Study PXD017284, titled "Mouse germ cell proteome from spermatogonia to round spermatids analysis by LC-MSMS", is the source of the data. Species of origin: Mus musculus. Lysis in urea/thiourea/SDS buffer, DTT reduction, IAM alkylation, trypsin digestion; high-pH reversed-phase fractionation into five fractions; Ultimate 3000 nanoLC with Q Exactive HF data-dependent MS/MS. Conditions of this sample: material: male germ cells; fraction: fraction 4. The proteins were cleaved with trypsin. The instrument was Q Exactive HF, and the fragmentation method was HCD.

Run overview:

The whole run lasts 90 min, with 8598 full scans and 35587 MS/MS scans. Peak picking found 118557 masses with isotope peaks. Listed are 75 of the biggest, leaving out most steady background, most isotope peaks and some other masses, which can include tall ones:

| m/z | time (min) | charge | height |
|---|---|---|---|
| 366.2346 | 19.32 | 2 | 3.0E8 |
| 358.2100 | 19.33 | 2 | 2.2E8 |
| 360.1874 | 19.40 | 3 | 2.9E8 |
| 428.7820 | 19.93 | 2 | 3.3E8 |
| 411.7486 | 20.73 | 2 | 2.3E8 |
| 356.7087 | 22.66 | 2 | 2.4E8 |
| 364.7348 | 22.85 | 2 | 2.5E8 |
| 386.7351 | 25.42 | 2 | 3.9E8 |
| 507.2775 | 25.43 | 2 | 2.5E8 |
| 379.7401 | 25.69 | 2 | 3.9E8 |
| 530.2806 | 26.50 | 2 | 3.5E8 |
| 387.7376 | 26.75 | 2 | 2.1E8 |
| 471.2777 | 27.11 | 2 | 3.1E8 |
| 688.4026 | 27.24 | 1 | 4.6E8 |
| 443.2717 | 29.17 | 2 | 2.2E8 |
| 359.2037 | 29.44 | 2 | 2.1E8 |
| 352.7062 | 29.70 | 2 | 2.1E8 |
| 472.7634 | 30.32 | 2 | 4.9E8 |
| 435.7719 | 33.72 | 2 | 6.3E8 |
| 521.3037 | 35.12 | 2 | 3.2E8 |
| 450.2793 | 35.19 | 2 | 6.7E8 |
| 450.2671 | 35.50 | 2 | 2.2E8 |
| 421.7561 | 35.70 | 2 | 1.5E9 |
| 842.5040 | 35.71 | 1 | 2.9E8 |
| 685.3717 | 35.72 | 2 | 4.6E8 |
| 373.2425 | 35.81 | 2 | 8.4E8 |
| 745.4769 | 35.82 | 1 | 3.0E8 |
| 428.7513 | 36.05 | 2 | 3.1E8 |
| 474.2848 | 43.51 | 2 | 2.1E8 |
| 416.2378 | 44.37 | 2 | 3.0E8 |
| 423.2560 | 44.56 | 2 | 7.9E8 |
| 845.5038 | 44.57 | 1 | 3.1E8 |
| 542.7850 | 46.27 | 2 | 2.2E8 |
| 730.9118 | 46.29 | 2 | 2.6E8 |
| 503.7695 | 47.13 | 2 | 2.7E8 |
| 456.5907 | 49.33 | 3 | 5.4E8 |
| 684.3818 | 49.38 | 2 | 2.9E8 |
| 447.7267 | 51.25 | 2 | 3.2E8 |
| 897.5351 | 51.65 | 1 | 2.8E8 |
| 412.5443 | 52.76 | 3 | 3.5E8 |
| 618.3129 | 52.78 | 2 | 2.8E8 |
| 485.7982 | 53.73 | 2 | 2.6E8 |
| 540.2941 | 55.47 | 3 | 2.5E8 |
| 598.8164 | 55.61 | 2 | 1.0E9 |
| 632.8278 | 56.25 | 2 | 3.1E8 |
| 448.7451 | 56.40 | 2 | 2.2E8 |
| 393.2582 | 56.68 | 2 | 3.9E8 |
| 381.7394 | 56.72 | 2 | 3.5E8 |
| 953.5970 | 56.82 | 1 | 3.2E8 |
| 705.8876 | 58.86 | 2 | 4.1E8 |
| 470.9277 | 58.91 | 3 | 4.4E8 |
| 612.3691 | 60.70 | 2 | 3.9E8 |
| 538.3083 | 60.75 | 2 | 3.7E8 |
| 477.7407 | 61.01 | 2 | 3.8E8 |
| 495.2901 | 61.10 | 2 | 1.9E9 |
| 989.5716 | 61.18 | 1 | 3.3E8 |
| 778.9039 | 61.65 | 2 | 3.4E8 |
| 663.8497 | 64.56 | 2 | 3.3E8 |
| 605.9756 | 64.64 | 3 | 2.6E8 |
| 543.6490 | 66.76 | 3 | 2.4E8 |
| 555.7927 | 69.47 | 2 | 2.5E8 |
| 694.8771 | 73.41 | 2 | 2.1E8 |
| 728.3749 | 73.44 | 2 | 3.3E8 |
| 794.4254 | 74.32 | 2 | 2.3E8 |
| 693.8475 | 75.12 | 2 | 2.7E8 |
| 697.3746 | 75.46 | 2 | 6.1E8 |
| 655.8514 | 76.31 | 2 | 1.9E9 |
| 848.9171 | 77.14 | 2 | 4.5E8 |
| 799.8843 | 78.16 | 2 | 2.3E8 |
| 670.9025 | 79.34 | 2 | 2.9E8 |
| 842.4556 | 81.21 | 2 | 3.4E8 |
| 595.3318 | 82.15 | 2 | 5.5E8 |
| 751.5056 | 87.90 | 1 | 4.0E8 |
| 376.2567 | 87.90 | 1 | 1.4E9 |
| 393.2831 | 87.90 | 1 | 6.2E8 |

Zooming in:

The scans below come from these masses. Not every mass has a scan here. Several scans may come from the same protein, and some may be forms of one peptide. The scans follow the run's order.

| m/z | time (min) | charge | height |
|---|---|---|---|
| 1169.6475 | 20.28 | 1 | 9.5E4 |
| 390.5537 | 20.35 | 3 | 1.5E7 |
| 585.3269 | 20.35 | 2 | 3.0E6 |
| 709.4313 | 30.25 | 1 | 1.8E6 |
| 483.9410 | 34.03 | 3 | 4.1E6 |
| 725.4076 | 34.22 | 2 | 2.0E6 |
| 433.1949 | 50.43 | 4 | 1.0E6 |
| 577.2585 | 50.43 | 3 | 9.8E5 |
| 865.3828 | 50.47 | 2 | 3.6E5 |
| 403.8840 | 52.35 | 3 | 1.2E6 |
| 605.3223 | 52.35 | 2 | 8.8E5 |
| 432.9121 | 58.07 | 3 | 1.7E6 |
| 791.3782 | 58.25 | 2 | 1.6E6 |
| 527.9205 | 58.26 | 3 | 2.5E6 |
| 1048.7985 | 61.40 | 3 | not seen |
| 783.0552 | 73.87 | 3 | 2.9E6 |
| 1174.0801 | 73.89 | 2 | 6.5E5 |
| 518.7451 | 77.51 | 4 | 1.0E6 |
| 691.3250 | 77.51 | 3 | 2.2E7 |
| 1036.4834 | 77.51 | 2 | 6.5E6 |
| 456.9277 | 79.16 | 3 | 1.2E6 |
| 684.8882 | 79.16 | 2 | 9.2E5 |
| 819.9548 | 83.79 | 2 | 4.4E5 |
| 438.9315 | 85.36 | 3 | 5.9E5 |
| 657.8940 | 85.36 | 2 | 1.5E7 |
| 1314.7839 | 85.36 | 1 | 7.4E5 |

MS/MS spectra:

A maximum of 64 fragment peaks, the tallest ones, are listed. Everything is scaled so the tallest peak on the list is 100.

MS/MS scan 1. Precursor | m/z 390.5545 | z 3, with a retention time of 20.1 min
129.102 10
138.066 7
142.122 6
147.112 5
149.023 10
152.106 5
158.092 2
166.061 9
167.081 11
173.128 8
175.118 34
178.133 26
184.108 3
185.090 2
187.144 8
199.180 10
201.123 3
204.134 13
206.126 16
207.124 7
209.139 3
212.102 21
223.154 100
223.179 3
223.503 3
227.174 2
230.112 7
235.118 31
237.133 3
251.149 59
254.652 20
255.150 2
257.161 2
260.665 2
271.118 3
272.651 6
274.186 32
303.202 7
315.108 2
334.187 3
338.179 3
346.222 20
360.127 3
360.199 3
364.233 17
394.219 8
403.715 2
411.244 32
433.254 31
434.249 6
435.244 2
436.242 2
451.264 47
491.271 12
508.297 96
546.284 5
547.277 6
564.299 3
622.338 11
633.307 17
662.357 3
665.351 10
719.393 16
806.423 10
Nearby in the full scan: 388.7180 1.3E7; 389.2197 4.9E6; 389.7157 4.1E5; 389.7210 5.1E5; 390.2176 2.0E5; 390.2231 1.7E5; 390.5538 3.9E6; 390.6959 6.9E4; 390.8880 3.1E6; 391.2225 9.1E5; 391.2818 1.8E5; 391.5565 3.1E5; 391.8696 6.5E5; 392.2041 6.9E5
Marked peaks:
y1 175.118
y2 274.186
y3 411.244
y3 2+ 206.126
y4 508.297
y4 2+ 254.652
y5 622.338
y6 719.393
y6 2+ 360.199
y7 806.423
y7 2+ 403.715
b2 251.149
b3 364.233
b4 451.264
b6 662.357
y1-NH3 158.092
y2-NH3 257.161
y3-NH3 394.219
y4-NH3 491.271
b3-H2O 346.222
b4-H2O 433.254
a2 223.154
internal SP-H2O 167.081
internal IS-CO 173.128
internal PN-CO 184.108
internal SP 185.090
internal II-CO 199.180
internal IS 201.123
internal PH-CO 207.124
internal HV-CO 209.139
internal PN 212.102
internal II 227.174
internal PH 235.118
internal HV 237.133
internal PHV 334.187
Possible identities:
1. HIISPNPHVR [99%]
Source protein: Proteasome adapter and scaffold protein ECM29 (Ecpas, Q6PDI5)

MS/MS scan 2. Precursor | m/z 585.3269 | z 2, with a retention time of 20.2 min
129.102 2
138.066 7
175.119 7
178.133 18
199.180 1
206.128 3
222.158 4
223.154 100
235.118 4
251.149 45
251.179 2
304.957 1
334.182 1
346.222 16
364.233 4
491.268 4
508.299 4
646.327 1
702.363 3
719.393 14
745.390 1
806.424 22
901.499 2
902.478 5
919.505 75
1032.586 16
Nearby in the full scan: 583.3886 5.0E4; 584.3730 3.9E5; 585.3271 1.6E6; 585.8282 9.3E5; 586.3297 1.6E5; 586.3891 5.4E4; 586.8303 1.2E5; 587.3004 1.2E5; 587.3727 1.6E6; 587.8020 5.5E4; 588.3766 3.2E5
Same neutral mass as scan 1, in a different charge state and at about the same time. The peaks in common include that scan's b2, b3, y1, y4, y6 and y7.
Marked peaks:
y1 175.119
y4 508.299
y6 719.393
y7 806.424
y8 919.505
y9 1032.586
b2 251.149
b3 364.233
y4-NH3 491.268
y6-NH3 702.363
y8-H2O 901.499
y8-NH3 902.478
b3-H2O 346.222
a2 223.154
internal PH 235.118
Possible identities:
1. HIISPNPHVR [99%]
Source protein: Proteasome adapter and scaffold protein ECM29 (Ecpas, Q6PDI5)

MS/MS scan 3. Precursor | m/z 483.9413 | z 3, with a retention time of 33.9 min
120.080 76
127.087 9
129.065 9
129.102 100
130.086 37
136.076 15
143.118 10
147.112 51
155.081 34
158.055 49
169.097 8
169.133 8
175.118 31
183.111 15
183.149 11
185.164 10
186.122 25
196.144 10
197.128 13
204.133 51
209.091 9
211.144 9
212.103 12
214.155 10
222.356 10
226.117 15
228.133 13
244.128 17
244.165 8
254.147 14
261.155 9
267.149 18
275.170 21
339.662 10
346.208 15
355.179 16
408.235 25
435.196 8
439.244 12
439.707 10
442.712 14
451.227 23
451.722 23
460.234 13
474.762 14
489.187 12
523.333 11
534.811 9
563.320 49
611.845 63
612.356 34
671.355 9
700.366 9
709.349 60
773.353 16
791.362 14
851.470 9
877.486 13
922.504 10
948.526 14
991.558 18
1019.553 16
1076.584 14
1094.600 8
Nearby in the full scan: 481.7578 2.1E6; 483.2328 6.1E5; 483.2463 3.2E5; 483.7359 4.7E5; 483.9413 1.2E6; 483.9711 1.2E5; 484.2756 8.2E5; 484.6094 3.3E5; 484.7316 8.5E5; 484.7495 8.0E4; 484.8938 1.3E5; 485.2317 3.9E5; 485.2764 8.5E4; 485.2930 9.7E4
Marked peaks:
y1 147.112
y2 204.133
y3 275.170
y4 346.208
y7 700.366
y10 2+ 534.811
y11 2+ 563.320
y12 2+ 611.845
y12 3+ 408.235
b2 129.065
b3 228.133
y1-H2O 129.102
y1-NH3 130.086
y2-H2O 186.122
internal VPG 254.147
internal PGVLR 523.333
Possible identities:
1. GAVPGVLRPQEAAGK [99%]
Source protein: Probable RNA-binding protein 19 (Rbm19, Q8R3C6)

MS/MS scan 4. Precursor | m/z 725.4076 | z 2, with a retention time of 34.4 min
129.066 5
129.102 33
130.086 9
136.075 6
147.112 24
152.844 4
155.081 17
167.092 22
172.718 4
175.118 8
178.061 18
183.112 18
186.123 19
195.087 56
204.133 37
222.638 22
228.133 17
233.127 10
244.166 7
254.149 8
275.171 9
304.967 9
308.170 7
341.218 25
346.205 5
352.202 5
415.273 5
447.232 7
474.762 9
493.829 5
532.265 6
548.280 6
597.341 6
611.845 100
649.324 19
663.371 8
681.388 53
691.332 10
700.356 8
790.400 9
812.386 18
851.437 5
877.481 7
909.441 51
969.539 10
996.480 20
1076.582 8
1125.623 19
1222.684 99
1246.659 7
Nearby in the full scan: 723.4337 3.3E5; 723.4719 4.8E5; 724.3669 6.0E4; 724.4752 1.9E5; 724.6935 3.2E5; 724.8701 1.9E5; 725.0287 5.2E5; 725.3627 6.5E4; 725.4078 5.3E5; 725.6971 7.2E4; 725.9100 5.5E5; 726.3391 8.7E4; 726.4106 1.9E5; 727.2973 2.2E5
Same neutral mass as scan 3, in a different charge state and at about the same time. The peaks in common include that scan's b2, b3, y1, y2, y3, y4, y7 and y12 2+.
Marked peaks:
y1 147.112
y2 204.133
y3 275.171
y4 346.205
y7 700.356
y9 969.539
y11 1125.623
y12 1222.684
y12 2+ 611.845
b2 129.066
b3 228.133
y1-H2O 129.102
y1-NH3 130.086
y2-H2O 186.123
internal VPG 254.149
Possible identities:
1. GAVPGVLRPQEAAGK [99%]
Source protein: Probable RNA-binding protein 19 (Rbm19, Q8R3C6)
Apparently also in the isolation window: GHLSRPEAQSLSPYTTSANR (3+, m/z 724.69): y1 175.118, b2 195.087, b3 308.170, y4 447.232, y6 649.324, y7 812.386, y8 909.441

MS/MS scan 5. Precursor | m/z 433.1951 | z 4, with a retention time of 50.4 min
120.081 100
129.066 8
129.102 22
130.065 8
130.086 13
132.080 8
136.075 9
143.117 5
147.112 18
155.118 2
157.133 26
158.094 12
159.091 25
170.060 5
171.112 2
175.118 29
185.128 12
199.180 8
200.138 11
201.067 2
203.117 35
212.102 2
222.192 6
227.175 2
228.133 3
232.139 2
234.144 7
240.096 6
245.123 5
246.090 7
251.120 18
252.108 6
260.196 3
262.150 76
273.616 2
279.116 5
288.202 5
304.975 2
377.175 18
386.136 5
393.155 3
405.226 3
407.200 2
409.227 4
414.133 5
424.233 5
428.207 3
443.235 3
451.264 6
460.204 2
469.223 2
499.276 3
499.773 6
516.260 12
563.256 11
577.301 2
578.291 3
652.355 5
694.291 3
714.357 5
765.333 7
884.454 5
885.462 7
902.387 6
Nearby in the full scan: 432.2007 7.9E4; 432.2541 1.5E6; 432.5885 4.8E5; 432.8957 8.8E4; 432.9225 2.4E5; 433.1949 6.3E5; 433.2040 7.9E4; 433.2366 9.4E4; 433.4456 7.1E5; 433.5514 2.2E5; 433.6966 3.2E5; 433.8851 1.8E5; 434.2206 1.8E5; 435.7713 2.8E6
Marked peaks:
y1 175.118
y2 262.150
y3 377.175
y4 563.256
y5 694.291
y6 765.333
y7 902.387
b2 279.116
b3 393.155
y1-NH3 158.094
y2-NH3 245.123
y4-NH3 2+ 273.616
a2 251.120
internal LA-CO 157.133
internal LA 185.128
internal NL-CO 200.138
internal NL 228.133
internal MN 246.090
internal NH 252.108
internal ANHH 460.204
imm(F) 120.081
imm(W) 159.091
Possible identities:
1. FMNLANHHAMWN[Deamidated]SR [99%]
Source protein: Proteasome adapter and scaffold protein ECM29 (Ecpas, Q6PDI5)

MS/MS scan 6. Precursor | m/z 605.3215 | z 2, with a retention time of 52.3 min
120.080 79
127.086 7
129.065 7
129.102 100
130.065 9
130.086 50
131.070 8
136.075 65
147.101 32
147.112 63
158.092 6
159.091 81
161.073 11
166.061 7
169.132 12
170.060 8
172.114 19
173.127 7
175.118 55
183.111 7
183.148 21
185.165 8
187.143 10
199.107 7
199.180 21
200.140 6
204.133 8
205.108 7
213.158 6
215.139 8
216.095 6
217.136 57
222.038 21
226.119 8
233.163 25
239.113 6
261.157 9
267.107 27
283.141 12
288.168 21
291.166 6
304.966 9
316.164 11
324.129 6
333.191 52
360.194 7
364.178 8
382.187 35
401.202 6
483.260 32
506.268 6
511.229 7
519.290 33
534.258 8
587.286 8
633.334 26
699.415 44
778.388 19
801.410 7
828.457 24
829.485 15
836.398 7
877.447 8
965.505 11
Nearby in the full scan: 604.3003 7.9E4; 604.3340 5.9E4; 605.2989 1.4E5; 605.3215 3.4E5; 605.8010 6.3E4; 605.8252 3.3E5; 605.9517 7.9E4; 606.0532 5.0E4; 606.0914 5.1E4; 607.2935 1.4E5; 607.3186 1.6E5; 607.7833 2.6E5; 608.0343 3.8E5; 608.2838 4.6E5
Marked peaks:
y1 147.112
y2 333.191
y6 699.415
y7 828.457
y8 965.505
y8 2+ 483.260
b3 382.187
b4 511.229
b7 778.388
b8 877.447
y1-H2O 129.102
y1-NH3 130.086
y2-NH3 316.164
b3-H2O 364.178
a2 217.136
internal HEG 324.129
imm(W) 159.091
Possible identities:
1. MIHEGPLVWK [99%]
Source protein: Rho guanine nucleotide exchange factor 12 (Arhgef12, Q8R4H2)

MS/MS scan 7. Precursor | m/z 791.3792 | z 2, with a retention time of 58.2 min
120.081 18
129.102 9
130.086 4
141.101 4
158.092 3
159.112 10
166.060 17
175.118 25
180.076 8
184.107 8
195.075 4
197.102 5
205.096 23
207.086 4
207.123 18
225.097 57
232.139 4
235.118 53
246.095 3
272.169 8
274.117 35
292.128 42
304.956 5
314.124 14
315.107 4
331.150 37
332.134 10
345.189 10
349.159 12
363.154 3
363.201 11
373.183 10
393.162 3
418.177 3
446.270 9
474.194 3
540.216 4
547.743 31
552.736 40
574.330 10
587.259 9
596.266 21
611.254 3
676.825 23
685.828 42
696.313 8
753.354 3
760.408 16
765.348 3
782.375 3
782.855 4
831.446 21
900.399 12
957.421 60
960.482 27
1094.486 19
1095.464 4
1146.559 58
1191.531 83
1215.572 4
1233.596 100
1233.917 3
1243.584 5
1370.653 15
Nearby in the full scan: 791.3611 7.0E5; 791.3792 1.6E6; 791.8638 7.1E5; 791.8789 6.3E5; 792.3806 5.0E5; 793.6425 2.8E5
Marked peaks:
y1 175.118
y2 232.139
y4 446.270
y5 574.330
y6 760.408
y7 831.446
y8 960.482
y9 1146.559
y10 1233.596
y11 1370.653
y11 2+ 685.828
b3 349.159
y1-NH3 158.092
y10-H2O 1215.572
y11-H2O 2+ 676.825
b2-NH3 195.075
b3-H2O 331.150
b3-NH3 332.134
b4-H2O 418.177
a2 184.107
p-H2O 2+ 782.375
p-NH3 2+ 782.855
internal SWEA 474.194
internal HSWE 540.216
Possible identities:
1. NPHSWEAWQTLGR [99%]
Source protein: Tetratricopeptide repeat protein 33 (Ttc33, Q9D6K7)

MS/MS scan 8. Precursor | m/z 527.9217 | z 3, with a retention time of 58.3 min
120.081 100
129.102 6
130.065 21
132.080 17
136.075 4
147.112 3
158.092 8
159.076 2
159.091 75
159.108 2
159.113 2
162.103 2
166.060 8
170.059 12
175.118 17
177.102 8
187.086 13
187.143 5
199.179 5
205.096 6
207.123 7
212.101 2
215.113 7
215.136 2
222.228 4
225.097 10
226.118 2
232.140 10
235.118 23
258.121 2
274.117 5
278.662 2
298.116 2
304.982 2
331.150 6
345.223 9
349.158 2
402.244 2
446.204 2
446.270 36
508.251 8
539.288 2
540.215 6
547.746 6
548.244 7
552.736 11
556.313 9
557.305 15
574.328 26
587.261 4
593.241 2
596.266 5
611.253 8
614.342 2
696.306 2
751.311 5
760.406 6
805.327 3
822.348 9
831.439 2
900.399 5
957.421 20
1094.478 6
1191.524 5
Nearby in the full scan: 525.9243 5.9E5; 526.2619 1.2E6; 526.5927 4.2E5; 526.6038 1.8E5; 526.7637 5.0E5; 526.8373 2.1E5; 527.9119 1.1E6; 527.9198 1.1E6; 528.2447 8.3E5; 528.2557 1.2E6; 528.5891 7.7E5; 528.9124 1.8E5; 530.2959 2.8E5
The same neutral mass as scan 7, at another charge and at about the same time. Shared peaks include scan 7's b3, y1, y2, y4, y5, y6 and y7.
Marked peaks:
y1 175.118
y2 232.140
y3 345.223
y4 446.270
y5 574.328
y6 760.406
y7 831.439
b2 212.101
b3 349.158
b6 751.311
b7 822.348
y1-NH3 158.092
y2-NH3 215.113
y5-H2O 556.313
y5-NH3 557.305
y5-H2O 2+ 278.662
b3-H2O 331.150
b7-NH3 805.327
internal HSWE 540.215
imm(W) 159.091
Possible identities:
1. NPHSWEAWQTLGR [99%]
Source protein: Tetratricopeptide repeat protein 33 (Ttc33, Q9D6K7)

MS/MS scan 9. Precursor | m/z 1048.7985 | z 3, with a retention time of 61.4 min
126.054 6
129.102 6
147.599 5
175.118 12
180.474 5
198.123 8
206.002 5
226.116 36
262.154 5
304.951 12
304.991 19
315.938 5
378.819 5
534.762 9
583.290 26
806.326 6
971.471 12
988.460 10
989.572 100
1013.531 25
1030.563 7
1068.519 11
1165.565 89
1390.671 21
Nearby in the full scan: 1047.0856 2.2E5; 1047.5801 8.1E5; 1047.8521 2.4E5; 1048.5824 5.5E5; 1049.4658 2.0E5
Marked peaks:
y9 971.471
y10 1068.519
y10 2+ 534.762
y11 1165.565
y11 2+ 583.290
y13 1390.671
b8 806.326
y1-H2O 129.102
Possible identities:
1. QNSSSSSQGSSSNSGGGSGIPQPPPGMSFYAAK at M+1 [60%]
Source protein: Proteasome adapter and scaffold protein ECM29 (Ecpas, Q6PDI5), if the peptide is right

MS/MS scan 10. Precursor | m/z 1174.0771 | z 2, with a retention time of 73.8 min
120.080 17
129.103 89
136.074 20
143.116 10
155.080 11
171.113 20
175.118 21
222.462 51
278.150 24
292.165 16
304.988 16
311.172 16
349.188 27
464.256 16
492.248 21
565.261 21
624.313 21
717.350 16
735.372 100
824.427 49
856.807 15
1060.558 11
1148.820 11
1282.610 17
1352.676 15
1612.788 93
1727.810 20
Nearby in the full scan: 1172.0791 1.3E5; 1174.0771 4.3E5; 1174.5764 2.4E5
Marked peaks:
y2 278.150
y3 349.188
y5 624.313
y7 824.427
y12 1352.676
y14 1612.788
y15 1727.810
b2 171.113
b5 492.248
b7 735.372
y1-H2O 129.103
b4-H2O 311.172
b7-H2O 717.350
a2 143.116
internal YK 292.165
imm(F) 120.080
imm(Y) 136.074
Possible identities:
1. AVTGYKDPYTGEQISLFQAMK [99%]
Source protein: Plectin (Plec, Q9QXS1)

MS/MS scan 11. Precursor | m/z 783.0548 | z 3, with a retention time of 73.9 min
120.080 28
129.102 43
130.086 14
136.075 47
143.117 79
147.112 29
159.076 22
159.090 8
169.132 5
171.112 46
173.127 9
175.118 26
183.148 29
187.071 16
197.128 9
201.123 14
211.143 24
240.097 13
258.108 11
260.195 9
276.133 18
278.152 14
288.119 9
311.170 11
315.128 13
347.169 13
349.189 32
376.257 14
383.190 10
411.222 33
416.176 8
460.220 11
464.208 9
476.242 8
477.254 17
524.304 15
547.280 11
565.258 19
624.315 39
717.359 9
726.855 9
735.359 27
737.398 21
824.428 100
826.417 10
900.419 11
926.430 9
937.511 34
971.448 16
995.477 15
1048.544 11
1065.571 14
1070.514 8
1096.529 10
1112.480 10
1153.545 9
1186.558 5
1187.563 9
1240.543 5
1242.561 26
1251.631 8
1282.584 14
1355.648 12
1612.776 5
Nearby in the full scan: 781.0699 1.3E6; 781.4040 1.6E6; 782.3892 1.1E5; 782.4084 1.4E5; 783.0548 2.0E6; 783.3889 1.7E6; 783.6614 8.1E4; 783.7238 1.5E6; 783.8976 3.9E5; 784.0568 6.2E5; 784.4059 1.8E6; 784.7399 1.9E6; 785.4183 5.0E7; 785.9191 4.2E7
Same neutral mass as scan 10, in a different charge state and at about the same time. The peaks in common include that scan's b2, b7, y2, y3, y5 and y7.
Marked peaks:
y1 147.112
y2 278.152
y3 349.189
y5 624.315
y6 737.398
y7 824.428
y8 937.511
y9 1065.571
y11 1251.631
b2 171.112
b7 735.359
b9 995.477
b10 1096.529
b11 1153.545
b12 1282.584
y1-H2O 129.102
y1-NH3 130.086
y4-NH3 460.220
y9-NH3 1048.544
b4-H2O 311.170
b7-H2O 717.359
a2 143.117
internal TG 159.076
internal VT-CO 173.127
internal GE 187.071
internal VT 201.123
internal EQ-H2O 240.097
internal EQ 258.108
internal FQ 276.133
internal TGE 288.119
internal GEQ 315.128
internal FQA 347.169
internal TGEQ 416.176
internal GYKD 464.208
imm(F) 120.080
imm(Y) 136.075
Possible identities:
1. AVTGYKDPYTGEQISLFQAMK [99%]
Source protein: Plectin (Plec, Q9QXS1)

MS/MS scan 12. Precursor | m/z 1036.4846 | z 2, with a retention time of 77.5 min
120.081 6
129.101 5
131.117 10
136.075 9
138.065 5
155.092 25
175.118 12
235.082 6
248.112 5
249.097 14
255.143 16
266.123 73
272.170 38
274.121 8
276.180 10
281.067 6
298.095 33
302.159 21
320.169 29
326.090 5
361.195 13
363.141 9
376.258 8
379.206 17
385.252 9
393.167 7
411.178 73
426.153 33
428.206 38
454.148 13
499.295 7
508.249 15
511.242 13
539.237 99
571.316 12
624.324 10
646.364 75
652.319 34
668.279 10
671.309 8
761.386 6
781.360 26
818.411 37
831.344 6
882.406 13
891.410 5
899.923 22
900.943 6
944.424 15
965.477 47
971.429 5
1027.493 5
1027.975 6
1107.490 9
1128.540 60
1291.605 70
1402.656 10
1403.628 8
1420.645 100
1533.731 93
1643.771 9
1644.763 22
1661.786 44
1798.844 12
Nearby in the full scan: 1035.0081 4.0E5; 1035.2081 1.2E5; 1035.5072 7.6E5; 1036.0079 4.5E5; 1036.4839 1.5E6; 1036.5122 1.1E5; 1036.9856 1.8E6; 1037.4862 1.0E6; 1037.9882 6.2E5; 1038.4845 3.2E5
Marked peaks:
y1 175.118
y2 272.170
y3 385.252
y4 499.295
y5 646.364
y6 761.386
y7 818.411
y8 965.477
y9 1128.540
y10 1291.605
y11 1420.645
y12 1533.731
y13 1661.786
y14 1798.844
y14 2+ 899.923
b2 274.121
b3 411.178
b4 539.237
b5 652.319
b6 781.360
b7 944.424
b8 1107.490
y2-NH3 255.143
y11-NH3 1403.628
y13-H2O 1643.771
y13-NH3 1644.763
y14-NH3 2+ 891.410
y15-NH3 2+ 971.429
b3-H2O 393.167
a4 511.242
a5 624.324
p-NH3 2+ 1027.975
internal HQ 266.123
internal C[Carbamidomethyl]H 298.095
internal HQI 379.206
internal C[Carbamidomethyl]HQ 426.153
internal HQIE 508.249
imm(F) 120.081
imm(Y) 136.075
Possible identities:
1. IC[Carbamidomethyl]HQIEYYFGDFNLPR [99%]
Source protein: Lupus La protein homolog (Ssb, P32067)

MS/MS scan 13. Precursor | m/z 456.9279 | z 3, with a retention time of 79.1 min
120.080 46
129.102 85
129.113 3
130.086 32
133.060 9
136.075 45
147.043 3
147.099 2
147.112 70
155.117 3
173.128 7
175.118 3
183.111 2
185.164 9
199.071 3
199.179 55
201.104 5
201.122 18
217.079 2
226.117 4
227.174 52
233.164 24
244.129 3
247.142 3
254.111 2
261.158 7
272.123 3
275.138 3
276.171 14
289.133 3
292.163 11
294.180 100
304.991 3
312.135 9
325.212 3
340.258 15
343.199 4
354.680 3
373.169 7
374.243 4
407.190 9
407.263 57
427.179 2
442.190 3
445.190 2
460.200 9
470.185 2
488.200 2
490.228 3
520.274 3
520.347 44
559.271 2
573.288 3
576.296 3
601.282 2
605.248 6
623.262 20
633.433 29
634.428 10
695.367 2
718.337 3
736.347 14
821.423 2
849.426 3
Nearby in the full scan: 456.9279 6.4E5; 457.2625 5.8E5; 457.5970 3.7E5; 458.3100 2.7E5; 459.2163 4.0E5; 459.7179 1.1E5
Marked peaks:
y1 147.112
y2 294.180
y3 407.263
y4 520.347
y5 633.433
b2 292.163
b3 407.190
b5 623.262
b5 2+ 312.135
b6 736.347
b7 849.426
y1-H2O 129.102
y1-NH3 130.086
y2-H2O 276.171
b2-NH3 275.138
b4-H2O 490.228
b5-H2O 605.248
b6-H2O 718.337
internal DT-H2O 199.071
internal LL-CO 199.179
internal DT 217.079
internal LL 227.174
internal LF-CO 233.164
internal KD 244.129
internal LF 261.158
internal LLI 340.258
internal ILF 374.243
internal DTN[Deamidated]L 445.190
internal KDTN[Deamidated] 460.200
imm(F) 120.080
imm(Y) 136.075
Possible identities:
1. YKDTN[Deamidated]LLILFK [99%]
Source protein: Lupus La protein homolog (Ssb, P32067)

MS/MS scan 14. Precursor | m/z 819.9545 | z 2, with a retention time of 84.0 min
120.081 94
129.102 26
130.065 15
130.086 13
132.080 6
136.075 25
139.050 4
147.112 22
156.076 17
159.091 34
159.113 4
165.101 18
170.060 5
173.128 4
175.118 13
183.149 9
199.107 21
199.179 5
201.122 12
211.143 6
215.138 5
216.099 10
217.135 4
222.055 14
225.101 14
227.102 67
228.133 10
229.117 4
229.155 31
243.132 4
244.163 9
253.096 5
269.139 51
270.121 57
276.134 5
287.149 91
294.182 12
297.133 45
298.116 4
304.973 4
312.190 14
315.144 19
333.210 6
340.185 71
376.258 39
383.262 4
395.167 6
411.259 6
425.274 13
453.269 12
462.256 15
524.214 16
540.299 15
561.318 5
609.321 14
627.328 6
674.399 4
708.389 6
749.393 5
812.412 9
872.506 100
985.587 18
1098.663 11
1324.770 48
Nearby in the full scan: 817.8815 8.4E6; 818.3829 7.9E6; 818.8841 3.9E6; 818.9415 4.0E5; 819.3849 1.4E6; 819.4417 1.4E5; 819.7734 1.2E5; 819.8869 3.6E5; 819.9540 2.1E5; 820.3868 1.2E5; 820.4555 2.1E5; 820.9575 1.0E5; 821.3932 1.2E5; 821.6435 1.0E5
Marked peaks:
y1 147.112
y3 333.210
y4 462.256
y5 561.318
y6 674.399
y8 872.506
y9 985.587
y10 1098.663
y12 1324.770
b2 315.144
y1-H2O 129.102
y1-NH3 130.086
y2-NH3 229.155
b2-H2O 297.133
b2-NH3 298.116
b3-NH3 395.167
b4-NH3 524.214
b6-H2O 749.393
a2 287.149
internal IPT-H2O 294.182
internal IPT 312.190
internal PEL 340.185
internal PTLV 411.259
internal LIPT 425.274
internal PELI 453.269
internal PTLVE 540.299
internal PTLVES 627.328
imm(W) 159.091
Possible identities:
1. QWPELIPTLVESVK [99%]
Source protein: Importin-11 (Ipo11, Q8K2V6)

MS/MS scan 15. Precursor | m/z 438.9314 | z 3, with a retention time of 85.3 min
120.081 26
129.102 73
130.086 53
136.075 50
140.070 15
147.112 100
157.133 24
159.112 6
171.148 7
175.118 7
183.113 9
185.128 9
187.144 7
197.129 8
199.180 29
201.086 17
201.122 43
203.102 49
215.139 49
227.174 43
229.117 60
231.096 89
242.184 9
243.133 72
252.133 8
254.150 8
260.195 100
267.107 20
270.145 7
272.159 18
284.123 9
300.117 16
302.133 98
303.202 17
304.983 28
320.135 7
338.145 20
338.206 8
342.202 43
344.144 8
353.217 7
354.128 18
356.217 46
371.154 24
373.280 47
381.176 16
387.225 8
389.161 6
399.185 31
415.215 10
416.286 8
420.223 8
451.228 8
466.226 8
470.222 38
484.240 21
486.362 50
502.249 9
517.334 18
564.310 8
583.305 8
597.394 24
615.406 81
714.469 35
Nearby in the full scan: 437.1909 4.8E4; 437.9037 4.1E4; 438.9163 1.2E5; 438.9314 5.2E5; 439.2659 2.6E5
Marked peaks:
y1 147.112
y2 260.195
y3 373.280
y3 2+ 187.144
y4 486.362
y5 615.406
y6 714.469
b2 231.096
b3 302.133
b4 415.215
b5 502.249
y1-H2O 129.102
y1-NH3 130.086
y2-H2O 242.184
y5-H2O 597.394
b3-H2O 284.123
b5-H2O 484.240
b6-H2O 583.305
a2 203.102
internal AL-CO 157.133
internal LS-H2O 183.113
internal AL 185.128
internal LL-CO 199.180
internal EA 201.086
internal LS 201.122
internal EL-CO 215.139
internal LL 227.174
internal VE 229.117
internal EL 243.133
internal ALS-H2O 254.150
internal ALS 272.159
internal ELL-H2O 338.206
internal VEL 342.202
internal ELL 356.217
Possible identities:
1. TEALSVVELLLK [99%]
Source protein: Proteasome adapter and scaffold protein ECM29 (Ecpas, Q6PDI5)

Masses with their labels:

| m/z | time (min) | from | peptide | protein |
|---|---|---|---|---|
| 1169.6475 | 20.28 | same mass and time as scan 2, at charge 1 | HIISPNPHVR | Ecpas |
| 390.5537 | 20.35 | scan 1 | HIISPNPHVR | Ecpas |
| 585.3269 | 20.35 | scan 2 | HIISPNPHVR | Ecpas |
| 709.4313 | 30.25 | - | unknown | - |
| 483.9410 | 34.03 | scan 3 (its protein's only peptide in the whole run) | GAVPGVLRPQEAAGK | Rbm19 (rests on one peptide) |
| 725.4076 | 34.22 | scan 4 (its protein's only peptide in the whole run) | GAVPGVLRPQEAAGK | Rbm19 (rests on one peptide) |
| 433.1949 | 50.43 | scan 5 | FMNLANHHAMWN[Deamidated]SR | Ecpas |
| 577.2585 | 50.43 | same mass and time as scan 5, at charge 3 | FMNLANHHAMWN[Deamidated]SR | Ecpas |
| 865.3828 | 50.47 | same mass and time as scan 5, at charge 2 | FMNLANHHAMWN[Deamidated]SR | Ecpas |
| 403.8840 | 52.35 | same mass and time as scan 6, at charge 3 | MIHEGPLVWK | Arhgef12 |
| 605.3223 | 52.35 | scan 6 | MIHEGPLVWK | Arhgef12 |
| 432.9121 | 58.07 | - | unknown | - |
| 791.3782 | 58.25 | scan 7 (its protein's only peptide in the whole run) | NPHSWEAWQTLGR | Ttc33 (rests on one peptide) |
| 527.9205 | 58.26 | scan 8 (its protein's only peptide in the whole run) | NPHSWEAWQTLGR | Ttc33 (rests on one peptide) |
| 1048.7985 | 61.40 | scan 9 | QNSSSSSQGSSSNSGGGSGIPQPPPGMSFYAAK at M+1 (uncertain) | Ecpas, if the peptide is right |
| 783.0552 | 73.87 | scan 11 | AVTGYKDPYTGEQISLFQAMK | Plec |
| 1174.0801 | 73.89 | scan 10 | AVTGYKDPYTGEQISLFQAMK | Plec |
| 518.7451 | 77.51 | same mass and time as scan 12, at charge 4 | IC[Carbamidomethyl]HQIEYYFGDFNLPR | Ssb |
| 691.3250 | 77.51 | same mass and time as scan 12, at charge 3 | IC[Carbamidomethyl]HQIEYYFGDFNLPR | Ssb |
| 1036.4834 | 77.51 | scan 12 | IC[Carbamidomethyl]HQIEYYFGDFNLPR | Ssb |
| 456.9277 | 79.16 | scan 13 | YKDTN[Deamidated]LLILFK | Ssb |
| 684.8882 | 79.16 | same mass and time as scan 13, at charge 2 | YKDTN[Deamidated]LLILFK | Ssb |
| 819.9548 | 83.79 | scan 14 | QWPELIPTLVESVK | Ipo11 |
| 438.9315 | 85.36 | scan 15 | TEALSVVELLLK | Ecpas |
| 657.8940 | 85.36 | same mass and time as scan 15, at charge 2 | TEALSVVELLLK | Ecpas |
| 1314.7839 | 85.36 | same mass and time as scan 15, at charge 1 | TEALSVVELLLK | Ecpas |

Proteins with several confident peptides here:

- Scans 1, 2, 5 and 15: 3 peptides of Proteasome adapter and scaffold protein ECM29 (Ecpas, Q6PDI5). These scans cover residues 945-954, 1080-1093 and 1780-1791 of its 1840 residues. Scan 9 may belong here too.
- Scans 12 and 13: 2 peptides of Lupus La protein homolog (Ssb, P32067). These scans cover residues 17-32 and 175-185 of its 415 residues.